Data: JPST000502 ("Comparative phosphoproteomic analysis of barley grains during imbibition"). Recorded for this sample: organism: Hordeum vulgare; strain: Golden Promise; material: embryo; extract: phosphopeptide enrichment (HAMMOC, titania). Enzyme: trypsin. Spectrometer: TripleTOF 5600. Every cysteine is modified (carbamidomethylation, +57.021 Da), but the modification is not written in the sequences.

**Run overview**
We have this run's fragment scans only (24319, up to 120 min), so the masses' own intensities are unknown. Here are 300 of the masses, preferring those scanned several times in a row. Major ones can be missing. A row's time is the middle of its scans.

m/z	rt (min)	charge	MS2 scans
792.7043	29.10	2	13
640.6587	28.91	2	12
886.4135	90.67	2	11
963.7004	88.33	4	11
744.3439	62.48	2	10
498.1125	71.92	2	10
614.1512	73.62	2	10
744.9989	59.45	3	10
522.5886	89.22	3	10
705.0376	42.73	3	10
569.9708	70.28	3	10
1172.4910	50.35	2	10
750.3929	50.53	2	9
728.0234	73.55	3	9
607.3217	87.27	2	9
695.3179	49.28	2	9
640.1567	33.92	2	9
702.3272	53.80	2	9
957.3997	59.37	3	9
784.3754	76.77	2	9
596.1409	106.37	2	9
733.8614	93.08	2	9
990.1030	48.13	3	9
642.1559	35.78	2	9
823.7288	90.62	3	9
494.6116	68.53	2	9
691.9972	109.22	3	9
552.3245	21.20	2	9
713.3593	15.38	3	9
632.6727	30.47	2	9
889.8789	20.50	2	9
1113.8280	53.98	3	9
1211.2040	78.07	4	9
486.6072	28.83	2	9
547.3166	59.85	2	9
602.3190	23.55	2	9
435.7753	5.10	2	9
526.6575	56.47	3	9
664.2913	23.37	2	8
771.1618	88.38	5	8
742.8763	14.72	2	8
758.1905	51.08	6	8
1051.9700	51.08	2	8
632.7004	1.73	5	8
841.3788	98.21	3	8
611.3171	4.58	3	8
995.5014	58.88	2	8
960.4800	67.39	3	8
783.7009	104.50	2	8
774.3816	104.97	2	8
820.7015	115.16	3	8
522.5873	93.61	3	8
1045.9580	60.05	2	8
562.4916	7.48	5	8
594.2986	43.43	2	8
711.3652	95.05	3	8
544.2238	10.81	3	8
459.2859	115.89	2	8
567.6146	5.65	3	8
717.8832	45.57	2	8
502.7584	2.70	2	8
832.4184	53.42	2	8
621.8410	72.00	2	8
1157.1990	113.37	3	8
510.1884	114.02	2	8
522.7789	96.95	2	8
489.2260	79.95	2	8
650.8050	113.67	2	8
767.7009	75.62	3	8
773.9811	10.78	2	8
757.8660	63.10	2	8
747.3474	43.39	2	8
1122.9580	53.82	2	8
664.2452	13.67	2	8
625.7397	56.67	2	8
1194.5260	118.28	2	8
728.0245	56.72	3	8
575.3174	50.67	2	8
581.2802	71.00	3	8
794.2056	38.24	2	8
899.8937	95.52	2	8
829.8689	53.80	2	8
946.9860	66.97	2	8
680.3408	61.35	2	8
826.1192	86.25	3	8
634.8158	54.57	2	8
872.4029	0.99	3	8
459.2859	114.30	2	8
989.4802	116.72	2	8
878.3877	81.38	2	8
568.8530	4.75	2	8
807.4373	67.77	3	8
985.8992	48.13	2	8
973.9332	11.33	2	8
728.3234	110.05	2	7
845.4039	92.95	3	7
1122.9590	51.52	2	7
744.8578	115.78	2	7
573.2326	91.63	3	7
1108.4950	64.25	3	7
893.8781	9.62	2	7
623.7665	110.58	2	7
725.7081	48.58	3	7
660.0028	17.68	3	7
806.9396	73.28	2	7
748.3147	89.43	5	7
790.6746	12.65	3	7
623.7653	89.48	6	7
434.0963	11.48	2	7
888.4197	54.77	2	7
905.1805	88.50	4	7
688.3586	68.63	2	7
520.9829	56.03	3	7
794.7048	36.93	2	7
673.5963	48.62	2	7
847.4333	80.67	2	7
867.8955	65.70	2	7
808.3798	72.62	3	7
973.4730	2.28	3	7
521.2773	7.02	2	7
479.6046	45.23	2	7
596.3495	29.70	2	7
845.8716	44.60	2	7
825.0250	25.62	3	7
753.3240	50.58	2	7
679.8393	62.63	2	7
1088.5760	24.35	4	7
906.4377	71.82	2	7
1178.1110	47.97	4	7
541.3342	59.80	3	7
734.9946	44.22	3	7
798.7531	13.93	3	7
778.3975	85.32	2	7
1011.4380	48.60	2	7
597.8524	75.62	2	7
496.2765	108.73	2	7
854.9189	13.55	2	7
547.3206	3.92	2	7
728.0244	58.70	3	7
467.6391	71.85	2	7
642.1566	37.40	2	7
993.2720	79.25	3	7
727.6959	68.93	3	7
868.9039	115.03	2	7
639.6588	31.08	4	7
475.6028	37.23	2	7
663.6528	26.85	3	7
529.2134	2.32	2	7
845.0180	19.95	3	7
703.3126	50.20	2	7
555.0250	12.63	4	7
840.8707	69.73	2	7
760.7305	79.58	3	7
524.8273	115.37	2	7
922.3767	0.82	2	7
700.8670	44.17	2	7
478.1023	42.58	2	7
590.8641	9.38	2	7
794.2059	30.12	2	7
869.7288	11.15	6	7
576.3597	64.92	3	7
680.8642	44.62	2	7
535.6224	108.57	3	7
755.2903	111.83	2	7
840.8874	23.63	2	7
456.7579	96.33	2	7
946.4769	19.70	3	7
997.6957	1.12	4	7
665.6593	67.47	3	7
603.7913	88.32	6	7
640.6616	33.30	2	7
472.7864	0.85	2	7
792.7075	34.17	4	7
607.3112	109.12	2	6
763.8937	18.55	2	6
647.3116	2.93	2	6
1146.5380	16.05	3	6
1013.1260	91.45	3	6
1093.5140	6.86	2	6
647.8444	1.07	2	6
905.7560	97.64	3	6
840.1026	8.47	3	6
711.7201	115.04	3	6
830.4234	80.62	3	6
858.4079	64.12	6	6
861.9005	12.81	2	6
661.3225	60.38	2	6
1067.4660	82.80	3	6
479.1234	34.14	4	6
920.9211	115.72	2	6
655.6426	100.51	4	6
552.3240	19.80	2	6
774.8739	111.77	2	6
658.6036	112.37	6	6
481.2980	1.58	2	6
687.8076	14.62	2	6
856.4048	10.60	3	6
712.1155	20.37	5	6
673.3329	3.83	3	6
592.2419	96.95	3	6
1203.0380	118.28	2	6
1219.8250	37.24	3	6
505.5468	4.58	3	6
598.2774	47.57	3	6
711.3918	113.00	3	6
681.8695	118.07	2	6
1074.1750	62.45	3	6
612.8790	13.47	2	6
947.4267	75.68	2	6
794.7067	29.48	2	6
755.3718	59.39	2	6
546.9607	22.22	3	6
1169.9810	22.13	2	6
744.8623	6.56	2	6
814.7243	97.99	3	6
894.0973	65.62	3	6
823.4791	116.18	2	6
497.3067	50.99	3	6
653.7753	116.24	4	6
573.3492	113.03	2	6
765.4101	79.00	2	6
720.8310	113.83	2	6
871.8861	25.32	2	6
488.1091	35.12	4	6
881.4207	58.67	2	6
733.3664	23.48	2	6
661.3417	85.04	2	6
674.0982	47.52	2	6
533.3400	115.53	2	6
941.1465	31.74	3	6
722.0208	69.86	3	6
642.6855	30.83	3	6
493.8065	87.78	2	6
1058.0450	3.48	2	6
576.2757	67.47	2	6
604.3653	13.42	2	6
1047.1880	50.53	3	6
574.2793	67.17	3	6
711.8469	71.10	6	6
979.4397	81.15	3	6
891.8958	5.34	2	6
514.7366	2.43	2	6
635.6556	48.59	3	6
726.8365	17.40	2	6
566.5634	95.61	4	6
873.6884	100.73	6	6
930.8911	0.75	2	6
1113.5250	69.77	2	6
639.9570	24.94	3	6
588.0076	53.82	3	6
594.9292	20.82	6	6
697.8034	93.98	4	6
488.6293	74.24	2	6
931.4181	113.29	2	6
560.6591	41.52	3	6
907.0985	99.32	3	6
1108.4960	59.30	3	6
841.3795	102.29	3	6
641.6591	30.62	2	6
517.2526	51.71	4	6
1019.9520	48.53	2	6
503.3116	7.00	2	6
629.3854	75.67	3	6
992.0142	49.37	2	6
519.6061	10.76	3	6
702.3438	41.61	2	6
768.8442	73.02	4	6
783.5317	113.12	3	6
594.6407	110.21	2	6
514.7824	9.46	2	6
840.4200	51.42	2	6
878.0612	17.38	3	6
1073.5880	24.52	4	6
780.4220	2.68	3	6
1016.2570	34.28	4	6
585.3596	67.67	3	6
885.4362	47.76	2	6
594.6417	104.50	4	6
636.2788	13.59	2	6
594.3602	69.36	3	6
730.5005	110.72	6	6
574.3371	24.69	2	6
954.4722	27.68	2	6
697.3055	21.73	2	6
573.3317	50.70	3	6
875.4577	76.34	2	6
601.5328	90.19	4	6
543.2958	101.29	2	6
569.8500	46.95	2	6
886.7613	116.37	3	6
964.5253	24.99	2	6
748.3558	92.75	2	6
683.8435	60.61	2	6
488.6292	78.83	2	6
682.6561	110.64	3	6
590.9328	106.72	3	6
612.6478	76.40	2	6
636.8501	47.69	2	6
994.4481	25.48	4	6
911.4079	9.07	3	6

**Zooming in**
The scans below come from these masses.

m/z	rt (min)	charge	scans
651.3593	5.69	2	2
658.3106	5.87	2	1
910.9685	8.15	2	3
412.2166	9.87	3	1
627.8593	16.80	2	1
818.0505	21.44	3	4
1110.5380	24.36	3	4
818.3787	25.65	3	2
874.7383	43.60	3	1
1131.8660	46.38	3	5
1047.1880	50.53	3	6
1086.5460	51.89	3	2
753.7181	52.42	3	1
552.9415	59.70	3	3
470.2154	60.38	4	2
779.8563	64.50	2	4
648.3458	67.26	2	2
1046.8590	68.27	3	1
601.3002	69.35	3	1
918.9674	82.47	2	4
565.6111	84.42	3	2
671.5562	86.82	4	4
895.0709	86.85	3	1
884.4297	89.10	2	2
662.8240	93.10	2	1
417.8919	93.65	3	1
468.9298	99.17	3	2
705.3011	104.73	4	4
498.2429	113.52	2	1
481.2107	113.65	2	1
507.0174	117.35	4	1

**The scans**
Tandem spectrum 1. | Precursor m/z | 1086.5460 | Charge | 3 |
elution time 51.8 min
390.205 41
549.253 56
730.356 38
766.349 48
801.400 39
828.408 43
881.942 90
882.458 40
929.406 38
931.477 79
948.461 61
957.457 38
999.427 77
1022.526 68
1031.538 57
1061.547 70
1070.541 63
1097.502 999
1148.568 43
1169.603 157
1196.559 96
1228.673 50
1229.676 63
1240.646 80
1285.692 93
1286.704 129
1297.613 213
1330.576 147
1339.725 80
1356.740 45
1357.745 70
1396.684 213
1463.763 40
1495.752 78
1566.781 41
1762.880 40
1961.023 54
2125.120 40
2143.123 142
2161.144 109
Sequence: MREIAEAFLSTTINNAVVTVPAYFNDSQR
Confidence in the match: 99%
Assignments: y3 390.205, y6 766.349, y7 929.406, y9 1097.502, y9++ 549.253, y10 1196.559, y11 1297.613, y12 1396.684, y13 1495.752, y14 1566.781, b6 730.356, b7 801.400, b8 948.461, b9 1061.547, b10 1148.568, b13 1463.763, b16 1762.880, b16++ 881.942, b17++ 931.477, b18 1961.023, b19++ 1031.538, b20 2161.144, b19-H2O++ 1022.526, b20-H2O 2143.123

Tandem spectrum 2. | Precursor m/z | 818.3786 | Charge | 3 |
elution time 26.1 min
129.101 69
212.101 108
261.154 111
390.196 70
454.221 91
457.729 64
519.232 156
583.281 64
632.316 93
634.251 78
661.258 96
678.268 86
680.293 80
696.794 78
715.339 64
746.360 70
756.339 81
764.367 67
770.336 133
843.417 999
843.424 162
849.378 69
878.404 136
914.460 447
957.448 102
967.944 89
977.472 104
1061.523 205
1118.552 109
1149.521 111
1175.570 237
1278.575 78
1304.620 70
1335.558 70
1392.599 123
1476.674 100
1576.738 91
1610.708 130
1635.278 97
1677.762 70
Sequence: KYGQDATNVGDEGGFAPNIQ[+0.9840]ENK
Confidence in the match: 95%
Assignments: y2 261.154, y3 390.196, y4 519.232, y5 632.316, y6 746.360, y7 843.417, y8 914.460, y8++ 457.729, y9 1061.523, y10 1118.552, y11 1175.570, y12 1304.620, y14 1476.674, b7 764.367, b8 878.404, b9 977.472, b11 1149.521, b12 1278.575, b13 1335.558, b14 1392.599, b14++ 696.794, b15++ 770.336, b16 1610.708, b19++ 967.944, y1-H2O 129.101, PN internal 212.101

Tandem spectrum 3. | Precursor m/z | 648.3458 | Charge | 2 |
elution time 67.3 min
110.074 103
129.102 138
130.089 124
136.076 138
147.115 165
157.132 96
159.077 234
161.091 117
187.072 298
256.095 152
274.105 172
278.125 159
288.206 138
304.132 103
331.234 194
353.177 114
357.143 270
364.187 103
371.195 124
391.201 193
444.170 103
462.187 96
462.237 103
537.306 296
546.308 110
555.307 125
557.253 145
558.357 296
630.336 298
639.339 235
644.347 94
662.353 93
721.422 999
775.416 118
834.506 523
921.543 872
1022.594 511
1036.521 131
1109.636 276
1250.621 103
Sequence: DASTSLYNIAIK
Confidence in the match: 99%
Assignments: y1 147.115, y3 331.234, y5 558.357, y6 721.422, y7 834.506, y8 921.543, y9 1022.594, y10 1109.636, y10++ 555.307, b2 187.072, b3 274.105, b5 462.187, y1-H2O 129.102, y1-NH3 130.089, y10-H2O++ 546.308, b3-H2O 256.095, b4-H2O 357.143, b5-H2O 444.170, b6-H2O 557.253, a2 159.077, precursor-H2O++ 639.339, SLY internal 364.187, LYN internal 391.201, YNIA internal 462.237, imm(Y) 136.076

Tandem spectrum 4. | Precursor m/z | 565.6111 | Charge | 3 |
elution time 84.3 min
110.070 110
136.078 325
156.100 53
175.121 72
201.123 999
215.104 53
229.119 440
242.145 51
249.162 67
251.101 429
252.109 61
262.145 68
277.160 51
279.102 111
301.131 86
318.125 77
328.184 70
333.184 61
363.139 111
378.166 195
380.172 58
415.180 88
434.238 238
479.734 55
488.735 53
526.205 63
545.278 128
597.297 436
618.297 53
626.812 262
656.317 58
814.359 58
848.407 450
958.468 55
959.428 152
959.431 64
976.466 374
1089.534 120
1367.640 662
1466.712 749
Sequence: DLVDYIQNHYTASR
Confidence in the match: 99%
Assignments: y1 175.121, y4 434.238, y5 597.297, y7 848.407, y8 976.466, y8++ 488.735, y9 1089.534, y9++ 545.278, y10++ 626.812, y11 1367.640, y12 1466.712, b2 229.119, b3 328.184, y8-NH3 959.431, y8-H2O++ 479.734, y10-NH3++ 618.297, a2 201.123, VD internal 215.104, NH internal 252.109, HY internal 301.131, VDY internal 378.166, QNH internal 380.172, imm(H) 110.070, imm(Y) 136.078

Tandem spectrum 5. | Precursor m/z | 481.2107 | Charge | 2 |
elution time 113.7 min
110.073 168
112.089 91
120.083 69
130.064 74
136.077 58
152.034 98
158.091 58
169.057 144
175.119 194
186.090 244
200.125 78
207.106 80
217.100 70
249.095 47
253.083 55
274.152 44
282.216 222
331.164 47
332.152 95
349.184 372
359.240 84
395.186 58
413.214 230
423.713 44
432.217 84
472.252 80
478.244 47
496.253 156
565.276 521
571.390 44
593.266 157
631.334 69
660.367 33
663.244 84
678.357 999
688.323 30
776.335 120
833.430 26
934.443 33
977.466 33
Sequence: GQLS[+79.9663]FSSR
Confidence in the match: 99%
Assignments: y1 175.119, y3 349.184, y4 496.253, y6 776.335, b2 186.090, y4-H2O 478.244, y5-H3PO4 565.276, y6-H3PO4 678.357, a2 158.091, imm(F) 120.083

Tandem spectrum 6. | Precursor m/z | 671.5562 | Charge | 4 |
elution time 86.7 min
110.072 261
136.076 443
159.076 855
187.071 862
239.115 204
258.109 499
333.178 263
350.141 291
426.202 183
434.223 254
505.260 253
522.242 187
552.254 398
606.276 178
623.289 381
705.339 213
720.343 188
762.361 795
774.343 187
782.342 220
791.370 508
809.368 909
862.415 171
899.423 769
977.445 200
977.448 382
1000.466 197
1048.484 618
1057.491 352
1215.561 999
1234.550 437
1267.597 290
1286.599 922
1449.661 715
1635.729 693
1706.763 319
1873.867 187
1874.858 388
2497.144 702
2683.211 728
Sequence: DAAGQQHTPAAGEYAGTGTHGAEATGEK
Confidence in the match: 99%
Assignments: y3 333.178, y4 434.223, y5 505.260, y7 705.339, y8 762.361, y9 899.423, y10 1000.466, y11 1057.491, y13 1215.561, y14 1286.599, y15 1449.661, y17 1635.729, y18 1706.763, y20 1874.858, y26 2497.144, b2 187.071, b3 258.109, b10 977.445, b11 1048.484, b13 1234.550, a2 159.076, precursor 2683.211, HT internal 239.115, imm(H) 110.072, imm(Y) 136.076

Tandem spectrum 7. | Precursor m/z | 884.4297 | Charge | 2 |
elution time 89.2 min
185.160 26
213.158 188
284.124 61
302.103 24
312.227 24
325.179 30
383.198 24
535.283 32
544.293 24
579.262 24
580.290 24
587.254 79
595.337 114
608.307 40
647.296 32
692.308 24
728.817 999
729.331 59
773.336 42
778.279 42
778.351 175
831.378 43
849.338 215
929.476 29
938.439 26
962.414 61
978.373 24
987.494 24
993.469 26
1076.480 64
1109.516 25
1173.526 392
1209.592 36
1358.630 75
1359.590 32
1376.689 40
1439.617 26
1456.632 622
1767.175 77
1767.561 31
Sequence: VLVPGEPNIAY[+79.9663]ICSR
Confidence in the match: 95%
Assignments: y6 849.338, y7 962.414, y8 1076.480, y9 1173.526, y9++ 587.254, y11 1359.590, y12 1456.632, y12++ 728.817, y13++ 778.351, b2 213.158, b3 312.227, b6 595.337, y12-NH3 1439.617, PGE internal 284.124, PGEPNI internal 608.307

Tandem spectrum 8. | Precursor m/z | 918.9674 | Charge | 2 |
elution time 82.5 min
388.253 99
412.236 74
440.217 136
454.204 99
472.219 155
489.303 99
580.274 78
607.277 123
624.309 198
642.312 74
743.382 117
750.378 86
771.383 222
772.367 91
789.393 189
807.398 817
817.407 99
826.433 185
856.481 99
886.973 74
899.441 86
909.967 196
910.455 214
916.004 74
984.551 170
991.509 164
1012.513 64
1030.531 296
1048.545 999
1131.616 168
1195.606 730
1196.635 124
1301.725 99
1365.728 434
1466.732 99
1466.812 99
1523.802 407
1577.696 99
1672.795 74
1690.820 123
Sequence: GQQGTGLFGALGNM[+15.9949]TGAIK
Confidence in the match: 99%
Assignments: y4 388.253, y5 489.303, y7 750.378, y8 807.398, y10 991.509, y11 1048.545, y12 1195.606, y14 1365.728, y16 1523.802, y17++ 826.433, b5 472.219, b7 642.312, b8 789.393, b11 1030.531, b18 1690.820, y11-CH4SO 984.551, y12-CH4SO 1131.616, y14-CH4SO 1301.725, y17-H2O++ 817.407, b5-H2O 454.204, b7-H2O 624.309, b8-H2O 771.383, b8-NH3 772.367, b10-H2O 899.441, b11-H2O 1012.513, b18-H2O 1672.795, precursor-CH4SO++ 886.973, precursor-H2O++ 909.967, precursor-NH3++ 910.455

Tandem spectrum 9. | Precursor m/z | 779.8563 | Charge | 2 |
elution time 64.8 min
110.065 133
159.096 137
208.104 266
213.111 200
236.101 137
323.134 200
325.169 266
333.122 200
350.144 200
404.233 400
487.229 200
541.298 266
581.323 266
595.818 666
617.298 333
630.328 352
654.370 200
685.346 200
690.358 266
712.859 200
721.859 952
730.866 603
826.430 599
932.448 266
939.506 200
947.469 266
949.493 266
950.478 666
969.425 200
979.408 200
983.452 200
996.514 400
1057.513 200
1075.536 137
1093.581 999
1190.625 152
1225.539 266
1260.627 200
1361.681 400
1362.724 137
Sequence: none found

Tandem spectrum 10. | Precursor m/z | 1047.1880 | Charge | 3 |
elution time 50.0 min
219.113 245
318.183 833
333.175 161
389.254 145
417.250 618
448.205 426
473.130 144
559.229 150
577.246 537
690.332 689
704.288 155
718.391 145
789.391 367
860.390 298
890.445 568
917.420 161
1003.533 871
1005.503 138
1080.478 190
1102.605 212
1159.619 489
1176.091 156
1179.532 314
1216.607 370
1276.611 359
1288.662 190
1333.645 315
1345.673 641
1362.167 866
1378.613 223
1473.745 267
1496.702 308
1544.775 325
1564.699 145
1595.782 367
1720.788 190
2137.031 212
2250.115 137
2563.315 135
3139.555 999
Sequence: AFVVPGFTDADGVGYVAQGEGVLTVIEN[+0.9840]GEK
Confidence in the match: 99%
Assignments: y3 333.175, y4 448.205, y5 577.246, y6 690.332, y7 789.391, y8 890.445, y9 1003.533, y10 1102.605, y11 1159.619, y12 1288.662, y13 1345.673, y14 1473.745, y15 1544.775, y27++ 1362.167, b2 219.113, b3 318.183, b4 417.250, b7 718.391, b10 1005.503, b13 1276.611, b14 1333.645, b15 1496.702, b16 1595.782, b22 2137.031, b23 2250.115, b26 2563.315, y5-H2O 559.229, a4 389.254, precursor 3139.555

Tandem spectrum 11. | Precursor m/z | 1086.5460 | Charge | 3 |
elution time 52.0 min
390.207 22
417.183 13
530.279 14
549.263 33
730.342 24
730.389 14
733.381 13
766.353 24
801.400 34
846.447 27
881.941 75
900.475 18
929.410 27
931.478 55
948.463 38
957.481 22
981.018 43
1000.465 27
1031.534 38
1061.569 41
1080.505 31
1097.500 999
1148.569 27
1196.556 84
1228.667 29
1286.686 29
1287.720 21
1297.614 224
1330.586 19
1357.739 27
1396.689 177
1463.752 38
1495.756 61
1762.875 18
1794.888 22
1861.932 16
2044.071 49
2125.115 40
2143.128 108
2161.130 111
The same precursor as scan 1 and at about the same time. The peaks in common include scan 1's y6, y7, y9, y9++, y10, y11, y12 and y13.
Sequence: MREIAEAFLSTTINNAVVTVPAYFNDSQR
Confidence in the match: 99%
Assignments: y3 390.207, y6 766.353, y7 929.410, y8 1000.465, y9 1097.500, y9++ 549.263, y10 1196.556, y11 1297.614, y12 1396.689, y13 1495.756, y16 1794.888, b4 530.279, b6 730.342, b7 801.400, b8 948.463, b10 1148.569, b13 1463.752, b16 1762.875, b16++ 881.941, b17 1861.932, b17++ 931.478, b18++ 981.018, b19++ 1031.534, b20 2161.130, b19-H2O 2044.071, b20-H2O 2143.128

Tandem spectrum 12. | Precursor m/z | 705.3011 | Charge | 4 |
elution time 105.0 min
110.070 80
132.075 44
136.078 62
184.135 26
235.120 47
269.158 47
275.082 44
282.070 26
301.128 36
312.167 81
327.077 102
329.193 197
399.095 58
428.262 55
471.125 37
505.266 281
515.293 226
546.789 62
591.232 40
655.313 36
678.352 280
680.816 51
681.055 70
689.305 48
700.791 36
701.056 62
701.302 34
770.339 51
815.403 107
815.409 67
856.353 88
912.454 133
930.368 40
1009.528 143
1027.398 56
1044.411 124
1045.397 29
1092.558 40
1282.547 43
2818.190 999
Sequence: NCDQSRPADHTAM[+15.9949]QT[+79.9663]PPHYSVPGR
Confidence in the match: 95%
Assignments: y3 329.193, y4 428.262, y5 515.293, y6 678.352, y7 815.409, y8 912.454, y9 1009.528, y9++ 505.266, b2 275.082, b9 1044.411, b10++ 591.232, b11 1282.547, y3-NH3 312.167, y10-H3PO4 1092.558, y10-H3PO4++ 546.789, b9-NH3 1027.398, b15-H3PO4++ 856.353, precursor-H3PO4++++ 680.816, precursor-CH4SO++++ 689.305, precursor-H2O++++ 700.791, precursor-NH3++++ 701.056, precursor 2818.190, PH internal 235.120, HY internal 301.128, imm(H) 110.070, imm(Y) 136.078, precursor-NH3++++ isotope 701.302

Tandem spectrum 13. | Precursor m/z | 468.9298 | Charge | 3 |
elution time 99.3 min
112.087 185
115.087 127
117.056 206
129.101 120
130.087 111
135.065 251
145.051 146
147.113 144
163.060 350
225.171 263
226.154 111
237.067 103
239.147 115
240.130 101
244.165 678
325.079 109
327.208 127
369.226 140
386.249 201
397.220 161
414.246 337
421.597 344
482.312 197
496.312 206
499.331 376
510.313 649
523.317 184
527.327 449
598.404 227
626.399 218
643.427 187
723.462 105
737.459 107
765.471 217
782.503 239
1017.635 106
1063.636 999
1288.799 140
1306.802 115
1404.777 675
Sequence: RLGSLVRPTT[+79.9663]PK
Confidence in the match: 90%
Other possibilities: RLGSLVRPT[+79.9663]TPK, probability 10%
Positional isomers that this scan does not fully resolve.
Assignments (top candidate): y1 147.113, y2 244.165, b3 327.208, b4 414.246, b5 527.327, b6 626.399, b7 782.503, y1-H2O 129.101, y1-NH3 130.087, y2-H2O 226.154, b4-NH3 397.220, b5-NH3 510.313, b7-NH3 765.471, b10-H3PO4 1063.636, a4 386.249, a6 598.404, precursor 1404.777, imm(R-NH3) 112.087

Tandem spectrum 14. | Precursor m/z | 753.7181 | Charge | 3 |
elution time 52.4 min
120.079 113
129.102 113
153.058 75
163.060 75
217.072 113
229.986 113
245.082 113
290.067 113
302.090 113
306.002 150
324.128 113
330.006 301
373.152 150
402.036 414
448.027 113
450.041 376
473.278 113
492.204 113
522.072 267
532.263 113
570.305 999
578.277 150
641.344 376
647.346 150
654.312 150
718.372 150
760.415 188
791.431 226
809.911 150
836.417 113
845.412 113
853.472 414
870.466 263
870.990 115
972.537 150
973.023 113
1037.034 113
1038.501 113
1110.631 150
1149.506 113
Sequence: ADEGFSATVRN[+0.9840]GTVVLAPSNPR
Confidence in the match: 85%
Other possibilities: anything else, probability 15%
Assignments: y5 570.305, y6 641.344, y8 853.472, y11 1110.631, y15++ 791.431, y17++ 870.466, y19++ 972.537, y20++ 1037.034, b11 1149.506, b16++ 809.911, b17++ 845.412, b17-H2O++ 836.417, imm(F) 120.079

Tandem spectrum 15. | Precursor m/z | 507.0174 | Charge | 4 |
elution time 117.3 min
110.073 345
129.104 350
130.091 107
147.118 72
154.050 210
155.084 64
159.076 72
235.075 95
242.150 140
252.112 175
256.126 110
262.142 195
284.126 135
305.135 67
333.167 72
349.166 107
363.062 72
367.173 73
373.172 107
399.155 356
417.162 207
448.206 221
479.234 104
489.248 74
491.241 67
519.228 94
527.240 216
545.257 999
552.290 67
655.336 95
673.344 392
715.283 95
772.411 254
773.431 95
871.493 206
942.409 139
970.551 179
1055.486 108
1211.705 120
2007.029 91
Sequence: SM[+15.9949]TQHNVGALVVVKPGEDK
Confidence in the match: 99%
Assignments: y2 262.142, y4 448.206, y5 545.257, y6 673.344, y7 772.411, y8 871.493, y9 970.551, y12 1211.705, b2 235.075, b6 715.283, b9 942.409, b10 1055.486, y1-H2O 129.104, y3-H2O 373.172, y5-H2O 527.240, y6-H2O 655.336, GAL internal 242.150, PGE internal 284.126, TQH internal 367.173, QHNV internal 479.234, imm(H) 110.073

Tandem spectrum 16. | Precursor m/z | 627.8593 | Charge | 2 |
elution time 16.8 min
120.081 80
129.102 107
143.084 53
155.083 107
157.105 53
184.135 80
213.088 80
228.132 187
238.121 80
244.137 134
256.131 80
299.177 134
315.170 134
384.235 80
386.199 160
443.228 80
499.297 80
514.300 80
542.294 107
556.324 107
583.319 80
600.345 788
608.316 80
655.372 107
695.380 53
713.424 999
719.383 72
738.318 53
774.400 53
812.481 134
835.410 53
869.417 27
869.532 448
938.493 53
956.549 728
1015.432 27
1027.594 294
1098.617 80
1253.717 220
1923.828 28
Sequence: GVAASGVLPASAVR
Confidence in the match: 99%
Assignments: y6 600.345, y7 713.424, y9 869.532, y10 956.549, y11 1027.594, y11++ 514.300, y12 1098.617, b3 228.132, b4 299.177, b5 386.199, b6 443.228, b7 542.294, b8 655.372, y6-NH3 583.319, a2 129.102

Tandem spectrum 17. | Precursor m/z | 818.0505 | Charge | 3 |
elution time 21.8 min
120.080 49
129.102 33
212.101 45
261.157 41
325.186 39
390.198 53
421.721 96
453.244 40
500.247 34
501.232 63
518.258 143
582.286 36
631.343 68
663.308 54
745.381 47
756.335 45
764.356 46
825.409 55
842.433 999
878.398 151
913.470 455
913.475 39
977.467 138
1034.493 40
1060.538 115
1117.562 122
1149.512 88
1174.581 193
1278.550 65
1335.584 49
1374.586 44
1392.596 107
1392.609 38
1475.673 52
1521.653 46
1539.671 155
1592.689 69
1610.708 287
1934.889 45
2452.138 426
Relative to scan 2, this peptide measures about 0.98 Da lighter. Recurring here: that scan's b9, b11, b12, b13, b14, b16, y2 and y3. Moved by the same mass: scan 2's y4 to 518.258, y5 to 631.343, y6 to 745.381, y7 to 842.433, y8 to 913.475.
Sequence: KYGQDATNVGDEGGFAPNIQENK
Confidence in the match: 99%
Assignments: y2 261.157, y3 390.198, y4 518.258, y5 631.343, y6 745.381, y7 842.433, y7++ 421.721, y8 913.475, y9 1060.538, y10 1117.562, y11 1174.581, y14 1475.673, b6 663.308, b7 764.356, b8 878.398, b9 977.467, b10 1034.493, b11 1149.512, b12 1278.550, b13 1335.584, b14 1392.609, b15 1539.671, b16 1610.708, b19 1934.889, y1-H2O 129.102, y4-H2O 500.247, y4-NH3 501.232, y7-NH3 825.409, b14-H2O 1374.586, b15-H2O 1521.653, b16-H2O 1592.689, precursor 2452.138, PN internal 212.101, PNI internal 325.186, PNIQ internal 453.244, PNIQE internal 582.286, imm(F) 120.080

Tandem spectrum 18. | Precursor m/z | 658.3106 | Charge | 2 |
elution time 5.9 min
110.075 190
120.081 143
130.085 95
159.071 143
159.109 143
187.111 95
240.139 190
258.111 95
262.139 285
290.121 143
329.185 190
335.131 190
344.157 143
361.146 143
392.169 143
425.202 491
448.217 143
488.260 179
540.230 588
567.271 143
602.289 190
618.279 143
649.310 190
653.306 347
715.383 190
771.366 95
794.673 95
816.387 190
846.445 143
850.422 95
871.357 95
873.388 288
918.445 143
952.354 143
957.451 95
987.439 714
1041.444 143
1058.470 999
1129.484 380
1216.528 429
Sequence: VSAANGYIDYDK
Confidence in the match: 99%
Assignments: y2 262.139, y3 425.202, y4 540.230, y5 653.306, y6 816.387, y7 873.388, y8 987.439, y9 1058.470, y11 1216.528, b2 187.111, b4 329.185, y1-NH3 130.085, y9-NH3 1041.444, b3-H2O 240.139, precursor-H2O++ 649.310, NGY internal 335.131, SAAN internal 344.157, NGYI internal 448.217

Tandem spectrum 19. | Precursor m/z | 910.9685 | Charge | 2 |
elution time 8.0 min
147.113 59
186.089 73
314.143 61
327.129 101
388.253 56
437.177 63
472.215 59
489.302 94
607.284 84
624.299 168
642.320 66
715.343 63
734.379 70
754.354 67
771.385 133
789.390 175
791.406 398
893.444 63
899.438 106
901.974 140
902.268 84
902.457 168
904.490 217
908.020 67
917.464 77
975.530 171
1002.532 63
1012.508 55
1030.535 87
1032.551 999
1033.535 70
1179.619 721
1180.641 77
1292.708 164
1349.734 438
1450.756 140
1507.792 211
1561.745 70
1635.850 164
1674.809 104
Compared with scan 8, the neutral mass is about 16.00 Da lighter. Shared peaks include scan 8's b5, b7, b8, b11, y4 and y5. Moved by the same mass: scan 8's b18 to 1674.809, y7 to 734.379, y8 to 791.406, y10 to 975.530, y11 to 1032.551.
Sequence: GQQGTGLFGALGNMTGAIK
Confidence in the match: 99%
Assignments: y1 147.113, y4 388.253, y5 489.302, y7 734.379, y8 791.406, y9 904.490, y10 975.530, y11 1032.551, y12 1179.619, y13 1292.708, y14 1349.734, y15 1450.756, y16 1507.792, y17 1635.850, b2 186.089, b3 314.143, b5 472.215, b7 642.320, b8 789.390, b11 1030.535, b17 1561.745, b18 1674.809, b8-H2O 771.385, b10-H2O 899.438, b11-H2O 1012.508, a11 1002.532, precursor-H2O++ 901.974, precursor-NH3++ 902.457

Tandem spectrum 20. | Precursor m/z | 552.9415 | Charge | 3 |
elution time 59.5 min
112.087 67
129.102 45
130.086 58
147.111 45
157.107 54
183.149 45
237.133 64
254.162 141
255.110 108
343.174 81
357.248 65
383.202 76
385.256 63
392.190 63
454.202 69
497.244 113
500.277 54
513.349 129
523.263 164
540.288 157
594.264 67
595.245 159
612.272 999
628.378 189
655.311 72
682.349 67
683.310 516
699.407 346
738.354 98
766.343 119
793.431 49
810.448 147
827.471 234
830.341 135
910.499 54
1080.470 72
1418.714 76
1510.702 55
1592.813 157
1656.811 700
Sequence: RPEGGDAM[+15.9949]QADRPIK
Confidence in the match: 99%
Assignments: y1 147.111, y3 357.248, y4 513.349, y5 628.378, y6 699.407, y7 827.471, b2 254.162, b3 383.202, b5 497.244, b6 612.272, b7 683.310, b8 830.341, b14 1510.702, y1-H2O 129.102, y1-NH3 130.086, y7-NH3 810.448, b2-NH3 237.133, b6-H2O 594.264, b6-NH3 595.245, b8-CH4SO 766.343, b11-CH4SO 1080.470, a7 655.311, precursor 1656.811, imm(R-NH3) 112.087

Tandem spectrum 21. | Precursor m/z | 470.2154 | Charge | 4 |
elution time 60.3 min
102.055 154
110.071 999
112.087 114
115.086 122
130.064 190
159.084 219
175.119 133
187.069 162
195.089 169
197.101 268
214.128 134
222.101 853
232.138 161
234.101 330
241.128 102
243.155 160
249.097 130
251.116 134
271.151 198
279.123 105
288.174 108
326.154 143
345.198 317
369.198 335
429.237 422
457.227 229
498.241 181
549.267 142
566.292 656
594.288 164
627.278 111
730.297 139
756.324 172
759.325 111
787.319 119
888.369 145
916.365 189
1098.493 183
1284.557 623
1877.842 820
Sequence: GRGWHGEGEREEEHGR
Confidence in the match: 99%
Assignments: y1 175.119, y2 232.138, y3 369.198, y4 498.241, y5 627.278, y6 756.324, y9 1098.493, y11 1284.557, b2 214.128, b3 271.151, b4 457.227, b5 594.288, b6++ 326.154, b2-NH3 197.101, a3 243.155, a4 429.237, a5 566.292, precursor 1877.842, GE internal 187.069, HG internal 195.089, imm(E) 102.055, imm(H) 110.071, imm(R-NH3) 112.087

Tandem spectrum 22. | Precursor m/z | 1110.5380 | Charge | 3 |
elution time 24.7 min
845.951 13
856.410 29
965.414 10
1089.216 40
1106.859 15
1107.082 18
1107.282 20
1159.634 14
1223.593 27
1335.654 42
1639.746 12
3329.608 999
Sequence: [+42.0106]-ASSDEKPVPTPASTGGDGGPAGKPTTTSTM[+15.9949]LLDK
Confidence in the match: 60%
Other possibilities: anything else, probability 40%
Assignments: y17++ 845.951, y28++ 1335.654, b8 856.410, b17 1639.746, precursor 3329.608

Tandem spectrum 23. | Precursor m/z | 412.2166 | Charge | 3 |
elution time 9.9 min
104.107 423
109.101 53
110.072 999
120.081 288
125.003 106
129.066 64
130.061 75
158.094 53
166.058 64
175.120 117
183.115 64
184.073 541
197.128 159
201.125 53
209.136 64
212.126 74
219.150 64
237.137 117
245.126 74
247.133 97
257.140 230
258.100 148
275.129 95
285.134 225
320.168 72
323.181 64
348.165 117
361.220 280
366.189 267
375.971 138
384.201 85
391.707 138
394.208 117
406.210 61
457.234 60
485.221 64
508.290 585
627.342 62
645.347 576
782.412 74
Sequence: [-17.0265]-QLEVHHFVSR
Confidence in the match: 99%
Assignments: y1 175.120, y3 361.220, y4 508.290, y5 645.347, y5++ 323.181, y6 782.412, y6++ 391.707, y1-NH3 158.094, y2-NH3 245.126, y5-H2O 627.342, a2 197.128, precursor-H2O+++ 406.210, VH internal 237.137, HF-CO internal 257.140, HF internal 285.134, HFV internal 384.201, imm(H) 110.072, imm(F) 120.081

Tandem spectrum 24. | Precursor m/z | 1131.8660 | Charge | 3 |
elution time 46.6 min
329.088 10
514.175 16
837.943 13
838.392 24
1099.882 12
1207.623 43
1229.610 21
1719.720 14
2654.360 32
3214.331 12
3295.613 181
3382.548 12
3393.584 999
Sequence: [+42.0106]-ASS[+79.9663]DEKPVPTPASTGGDGGPAGKPTTTSTMLLDK
Confidence in the match: 30%
Other possibilities: [+42.0106]-AS[+79.9663]SDEKPVPTPASTGGDGGPAGKPTTTSTMLLDK, probability 30%; anything else, probability 40%
Positional isomers that this scan does not fully resolve.
Assignments (top candidate): y11 1207.623, y17++ 837.943, y26++ 1229.610, y28 2654.360, b17 1719.720, b5-H3PO4 514.175, b8-H3PO4 838.392, precursor 3393.584

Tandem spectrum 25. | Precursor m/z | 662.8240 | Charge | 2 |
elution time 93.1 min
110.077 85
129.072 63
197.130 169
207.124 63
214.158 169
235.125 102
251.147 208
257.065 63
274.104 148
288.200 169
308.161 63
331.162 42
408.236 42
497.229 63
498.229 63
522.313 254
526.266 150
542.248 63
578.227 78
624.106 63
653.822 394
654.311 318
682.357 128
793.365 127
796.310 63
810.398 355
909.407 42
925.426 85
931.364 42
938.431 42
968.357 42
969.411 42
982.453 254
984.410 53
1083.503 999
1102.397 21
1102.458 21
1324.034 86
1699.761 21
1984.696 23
Sequence: QITGDQCPHLR
Confidence in the match: 99%
Assignments: y2 288.200, y4 522.313, y5 682.357, y6 810.398, y7 925.426, y8 982.453, y9 1083.503, y9++ 542.248, y3-NH3 408.236, y6-NH3 793.365, b5-H2O 497.229, b5-NH3 498.229, a2 214.158, precursor-H2O++ 653.822, precursor-NH3++ 654.311, HL internal 251.147, TGD internal 274.104

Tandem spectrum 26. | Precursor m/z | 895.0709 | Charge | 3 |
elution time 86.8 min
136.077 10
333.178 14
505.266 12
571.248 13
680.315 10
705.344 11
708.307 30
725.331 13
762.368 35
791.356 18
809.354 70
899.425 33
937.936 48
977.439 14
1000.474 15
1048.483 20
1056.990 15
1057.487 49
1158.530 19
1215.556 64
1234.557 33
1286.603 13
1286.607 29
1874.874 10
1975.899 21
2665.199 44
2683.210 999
The same neutral mass as scan 6, at another charge and at about the same time. The peaks in common include that scan's y7, y8, y9, y10, y11, y13, y14 and y20.
Sequence: DAAGQQHTPAAGEYAGTGTHGAEATGEK
Confidence in the match: 99%
Assignments: y3 333.178, y5 505.266, y7 705.344, y8 762.368, y9 899.425, y10 1000.474, y11 1057.487, y12 1158.530, y13 1215.556, y14 1286.603, y15++ 725.331, y20 1874.874, y20++ 937.936, y21 1975.899, y22++ 1056.990, b6 571.248, b7 708.307, b8 809.354, b10 977.439, b11 1048.483, b13 1234.557, b8-H2O 791.356, a7 680.315, precursor 2683.210, imm(Y) 136.077

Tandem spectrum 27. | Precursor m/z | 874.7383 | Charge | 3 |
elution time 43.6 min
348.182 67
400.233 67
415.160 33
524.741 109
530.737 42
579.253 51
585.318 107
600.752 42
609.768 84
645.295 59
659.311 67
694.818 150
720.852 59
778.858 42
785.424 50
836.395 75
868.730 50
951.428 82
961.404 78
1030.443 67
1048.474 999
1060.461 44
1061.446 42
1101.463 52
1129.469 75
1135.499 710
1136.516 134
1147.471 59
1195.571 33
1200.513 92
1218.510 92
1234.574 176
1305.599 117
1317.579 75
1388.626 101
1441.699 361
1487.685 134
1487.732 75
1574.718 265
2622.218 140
Sequence: CTLDGHGGYVSAVAVSPDGSLCASGGK
Confidence in the match: 90%
Assignments: y4 348.182, y6 579.253, y9 836.395, y10 951.428, y11 1048.474, y11++ 524.741, y12 1135.499, y13 1234.574, y14 1305.599, b10 1060.461, b10++ 530.737, b11 1147.471, b12 1218.510, b12++ 609.768, b13 1317.579, b13++ 659.311, b14 1388.626, b14++ 694.818, b15 1487.685, b16 1574.718, y11-H2O 1030.443, b11-H2O 1129.469, b12-H2O 1200.513, b12-H2O++ 600.752, b16-H2O++ 778.858, precursor-H2O+++ 868.730

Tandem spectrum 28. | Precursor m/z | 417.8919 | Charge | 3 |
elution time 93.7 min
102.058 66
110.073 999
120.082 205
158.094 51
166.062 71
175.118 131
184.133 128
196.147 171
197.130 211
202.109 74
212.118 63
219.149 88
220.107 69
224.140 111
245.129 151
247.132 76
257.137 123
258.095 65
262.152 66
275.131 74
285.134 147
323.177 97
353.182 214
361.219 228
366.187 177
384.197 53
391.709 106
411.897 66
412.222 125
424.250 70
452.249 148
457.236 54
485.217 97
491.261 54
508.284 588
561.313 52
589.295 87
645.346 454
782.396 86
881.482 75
Against scan 23, the neutral mass is about 17.03 Da heavier. Recurring here: that scan's y1, y3, y4, y5, y5++, y6 and y6++.
Sequence: QLEVHHFVSR
Confidence in the match: 99%
Assignments: y1 175.118, y2 262.152, y3 361.219, y4 508.284, y5 645.346, y5++ 323.177, y6 782.396, y6++ 391.709, y7 881.482, y1-NH3 158.094, y2-NH3 245.129, y4-NH3 491.261, b2-H2O 224.140, b3-H2O 353.182, b4-H2O 452.249, precursor-NH3+++ 412.222, HF-CO internal 257.137, HF internal 285.134, imm(H) 110.073, imm(F) 120.082

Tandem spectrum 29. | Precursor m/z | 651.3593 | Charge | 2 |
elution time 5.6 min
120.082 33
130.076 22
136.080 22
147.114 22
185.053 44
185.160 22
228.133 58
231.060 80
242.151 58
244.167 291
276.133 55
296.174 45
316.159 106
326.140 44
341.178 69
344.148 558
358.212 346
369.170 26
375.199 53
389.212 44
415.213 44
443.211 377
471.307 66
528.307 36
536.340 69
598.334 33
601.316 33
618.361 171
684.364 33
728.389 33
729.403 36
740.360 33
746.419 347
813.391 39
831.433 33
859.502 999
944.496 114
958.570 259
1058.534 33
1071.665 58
Sequence: DDLVIQFLNPK
Confidence in the match: 99%
Assignments: y1 147.114, y2 244.167, y3 358.212, y5 618.361, y6 746.419, y7 859.502, y8 958.570, y9 1071.665, y9++ 536.340, b2 231.060, b3 344.148, b4 443.211, b6 684.364, b7 831.433, b8 944.496, b9 1058.534, y3-NH3 341.178, y6-NH3 729.403, b3-H2O 326.140, IQ internal 242.151, QF internal 276.133, imm(F) 120.082

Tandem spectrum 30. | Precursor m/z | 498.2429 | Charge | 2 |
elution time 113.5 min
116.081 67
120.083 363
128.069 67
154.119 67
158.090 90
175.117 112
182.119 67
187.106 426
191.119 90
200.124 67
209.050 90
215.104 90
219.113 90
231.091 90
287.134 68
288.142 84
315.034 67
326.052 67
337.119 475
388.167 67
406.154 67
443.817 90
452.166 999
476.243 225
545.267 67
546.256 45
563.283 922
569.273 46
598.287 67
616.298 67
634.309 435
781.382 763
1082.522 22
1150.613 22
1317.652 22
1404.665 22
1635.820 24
Sequence: DVFASATER
Confidence in the match: 99%
Assignments: y1 175.117, y4 476.243, y5 563.283, y6 634.309, y7 781.382, b2 215.104, y1-NH3 158.090, y2-NH3 287.134, y5-H2O 545.267, y5-NH3 546.256, y6-H2O 616.298, a2 187.106, FA internal 219.113, imm(F) 120.083

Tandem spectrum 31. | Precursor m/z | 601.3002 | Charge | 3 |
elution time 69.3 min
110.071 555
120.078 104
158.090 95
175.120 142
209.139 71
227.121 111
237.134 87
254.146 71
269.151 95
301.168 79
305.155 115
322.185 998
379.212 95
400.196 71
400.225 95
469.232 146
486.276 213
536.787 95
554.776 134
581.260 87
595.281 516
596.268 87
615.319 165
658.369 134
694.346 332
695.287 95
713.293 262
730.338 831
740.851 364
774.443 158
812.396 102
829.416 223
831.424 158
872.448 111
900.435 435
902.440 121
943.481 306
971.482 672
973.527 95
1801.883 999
Sequence: RSLEEDVAAHVTGDFR
Confidence in the match: 99%
Assignments: y1 175.120, y2 322.185, y5 595.281, y6 694.346, y7 831.424, y8 902.440, y10++ 536.787, b4 486.276, b5 615.319, b6 730.338, b7 829.416, b8 900.435, b9 971.482, b10++ 554.776, b14++ 740.851, y1-NH3 158.090, y2-NH3 305.155, b4-NH3 469.232, a8 872.448, a9 943.481, precursor 1801.883, HV-CO internal 209.139, HV internal 237.134, VAAH internal 379.212, imm(H) 110.071

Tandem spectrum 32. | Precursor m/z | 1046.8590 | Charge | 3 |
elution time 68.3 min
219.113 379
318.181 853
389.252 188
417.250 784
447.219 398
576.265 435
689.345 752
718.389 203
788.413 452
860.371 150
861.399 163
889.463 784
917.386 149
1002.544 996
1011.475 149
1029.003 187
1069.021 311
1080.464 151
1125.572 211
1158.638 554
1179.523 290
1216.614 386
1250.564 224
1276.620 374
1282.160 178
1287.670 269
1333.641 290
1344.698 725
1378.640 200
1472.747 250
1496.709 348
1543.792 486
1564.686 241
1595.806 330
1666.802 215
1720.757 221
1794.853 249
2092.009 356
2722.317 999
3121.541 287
Compared with scan 10, this peptide measures about 0.99 Da lighter. Shared peaks include that scan's b2, b3, b4, b7, b13, b14 and b15. Shifted by that mass: that scan's y4 to 447.219, y5 to 576.265, y6 to 689.345, y7 to 788.413, y8 to 889.463.
Sequence: AFVVPGFTDADGVGYVAQGEGVLTVIENGEK
Confidence in the match: 99%
Assignments: y4 447.219, y5 576.265, y6 689.345, y7 788.413, y8 889.463, y9 1002.544, y11 1158.638, y12 1287.670, y13 1344.698, y14 1472.747, y15 1543.792, y27 2722.317, b2 219.113, b3 318.181, b4 417.250, b7 718.389, b13 1276.620, b14 1333.641, b15 1496.709, b17 1666.802, b18 1794.853, a4 389.252

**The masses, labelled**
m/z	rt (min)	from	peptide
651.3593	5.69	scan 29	DDLVIQFLNPK
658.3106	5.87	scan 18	VSAANGYIDYDK
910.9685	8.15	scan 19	GQQGTGLFGALGNMTGAIK
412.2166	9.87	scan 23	[-17.0265]-QLEVHHFVSR
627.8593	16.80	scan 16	GVAASGVLPASAVR
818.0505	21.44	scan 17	KYGQDATNVGDEGGFAPNIQENK
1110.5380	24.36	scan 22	[+42.0106]-ASSDEKPVPTPASTGGDGGPAGKPTTTSTM[+15.9949]LLDK (uncertain)
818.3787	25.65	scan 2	KYGQDATNVGDEGGFAPNIQ[+0.9840]ENK
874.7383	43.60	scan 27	CTLDGHGGYVSAVAVSPDGSLCASGGK
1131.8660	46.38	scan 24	[+42.0106]-ASS[+79.9663]DEKPVPTPASTGGDGGPAGKPTTTSTMLLDK (only a guess)
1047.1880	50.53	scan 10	AFVVPGFTDADGVGYVAQGEGVLTVIEN[+0.9840]GEK
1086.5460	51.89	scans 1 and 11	MREIAEAFLSTTINNAVVTVPAYFNDSQR
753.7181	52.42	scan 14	ADEGFSATVRN[+0.9840]GTVVLAPSNPR
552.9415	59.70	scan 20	RPEGGDAM[+15.9949]QADRPIK
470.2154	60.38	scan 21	GRGWHGEGEREEEHGR
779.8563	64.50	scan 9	unassigned
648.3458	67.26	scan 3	DASTSLYNIAIK
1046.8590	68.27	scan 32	AFVVPGFTDADGVGYVAQGEGVLTVIENGEK
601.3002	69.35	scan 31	RSLEEDVAAHVTGDFR
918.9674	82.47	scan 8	GQQGTGLFGALGNM[+15.9949]TGAIK
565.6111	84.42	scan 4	DLVDYIQNHYTASR
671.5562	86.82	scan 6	DAAGQQHTPAAGEYAGTGTHGAEATGEK
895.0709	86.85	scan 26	DAAGQQHTPAAGEYAGTGTHGAEATGEK
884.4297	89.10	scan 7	VLVPGEPNIAY[+79.9663]ICSR
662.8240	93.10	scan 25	QITGDQCPHLR
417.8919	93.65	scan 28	QLEVHHFVSR
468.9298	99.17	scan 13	RLGSLVRPTT[+79.9663]PK (site uncertain)
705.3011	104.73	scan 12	NCDQSRPADHTAM[+15.9949]QT[+79.9663]PPHYSVPGR
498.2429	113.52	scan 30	DVFASATER
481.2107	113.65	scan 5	GQLS[+79.9663]FSSR
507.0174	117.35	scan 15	SM[+15.9949]TQHNVGALVVVKPGEDK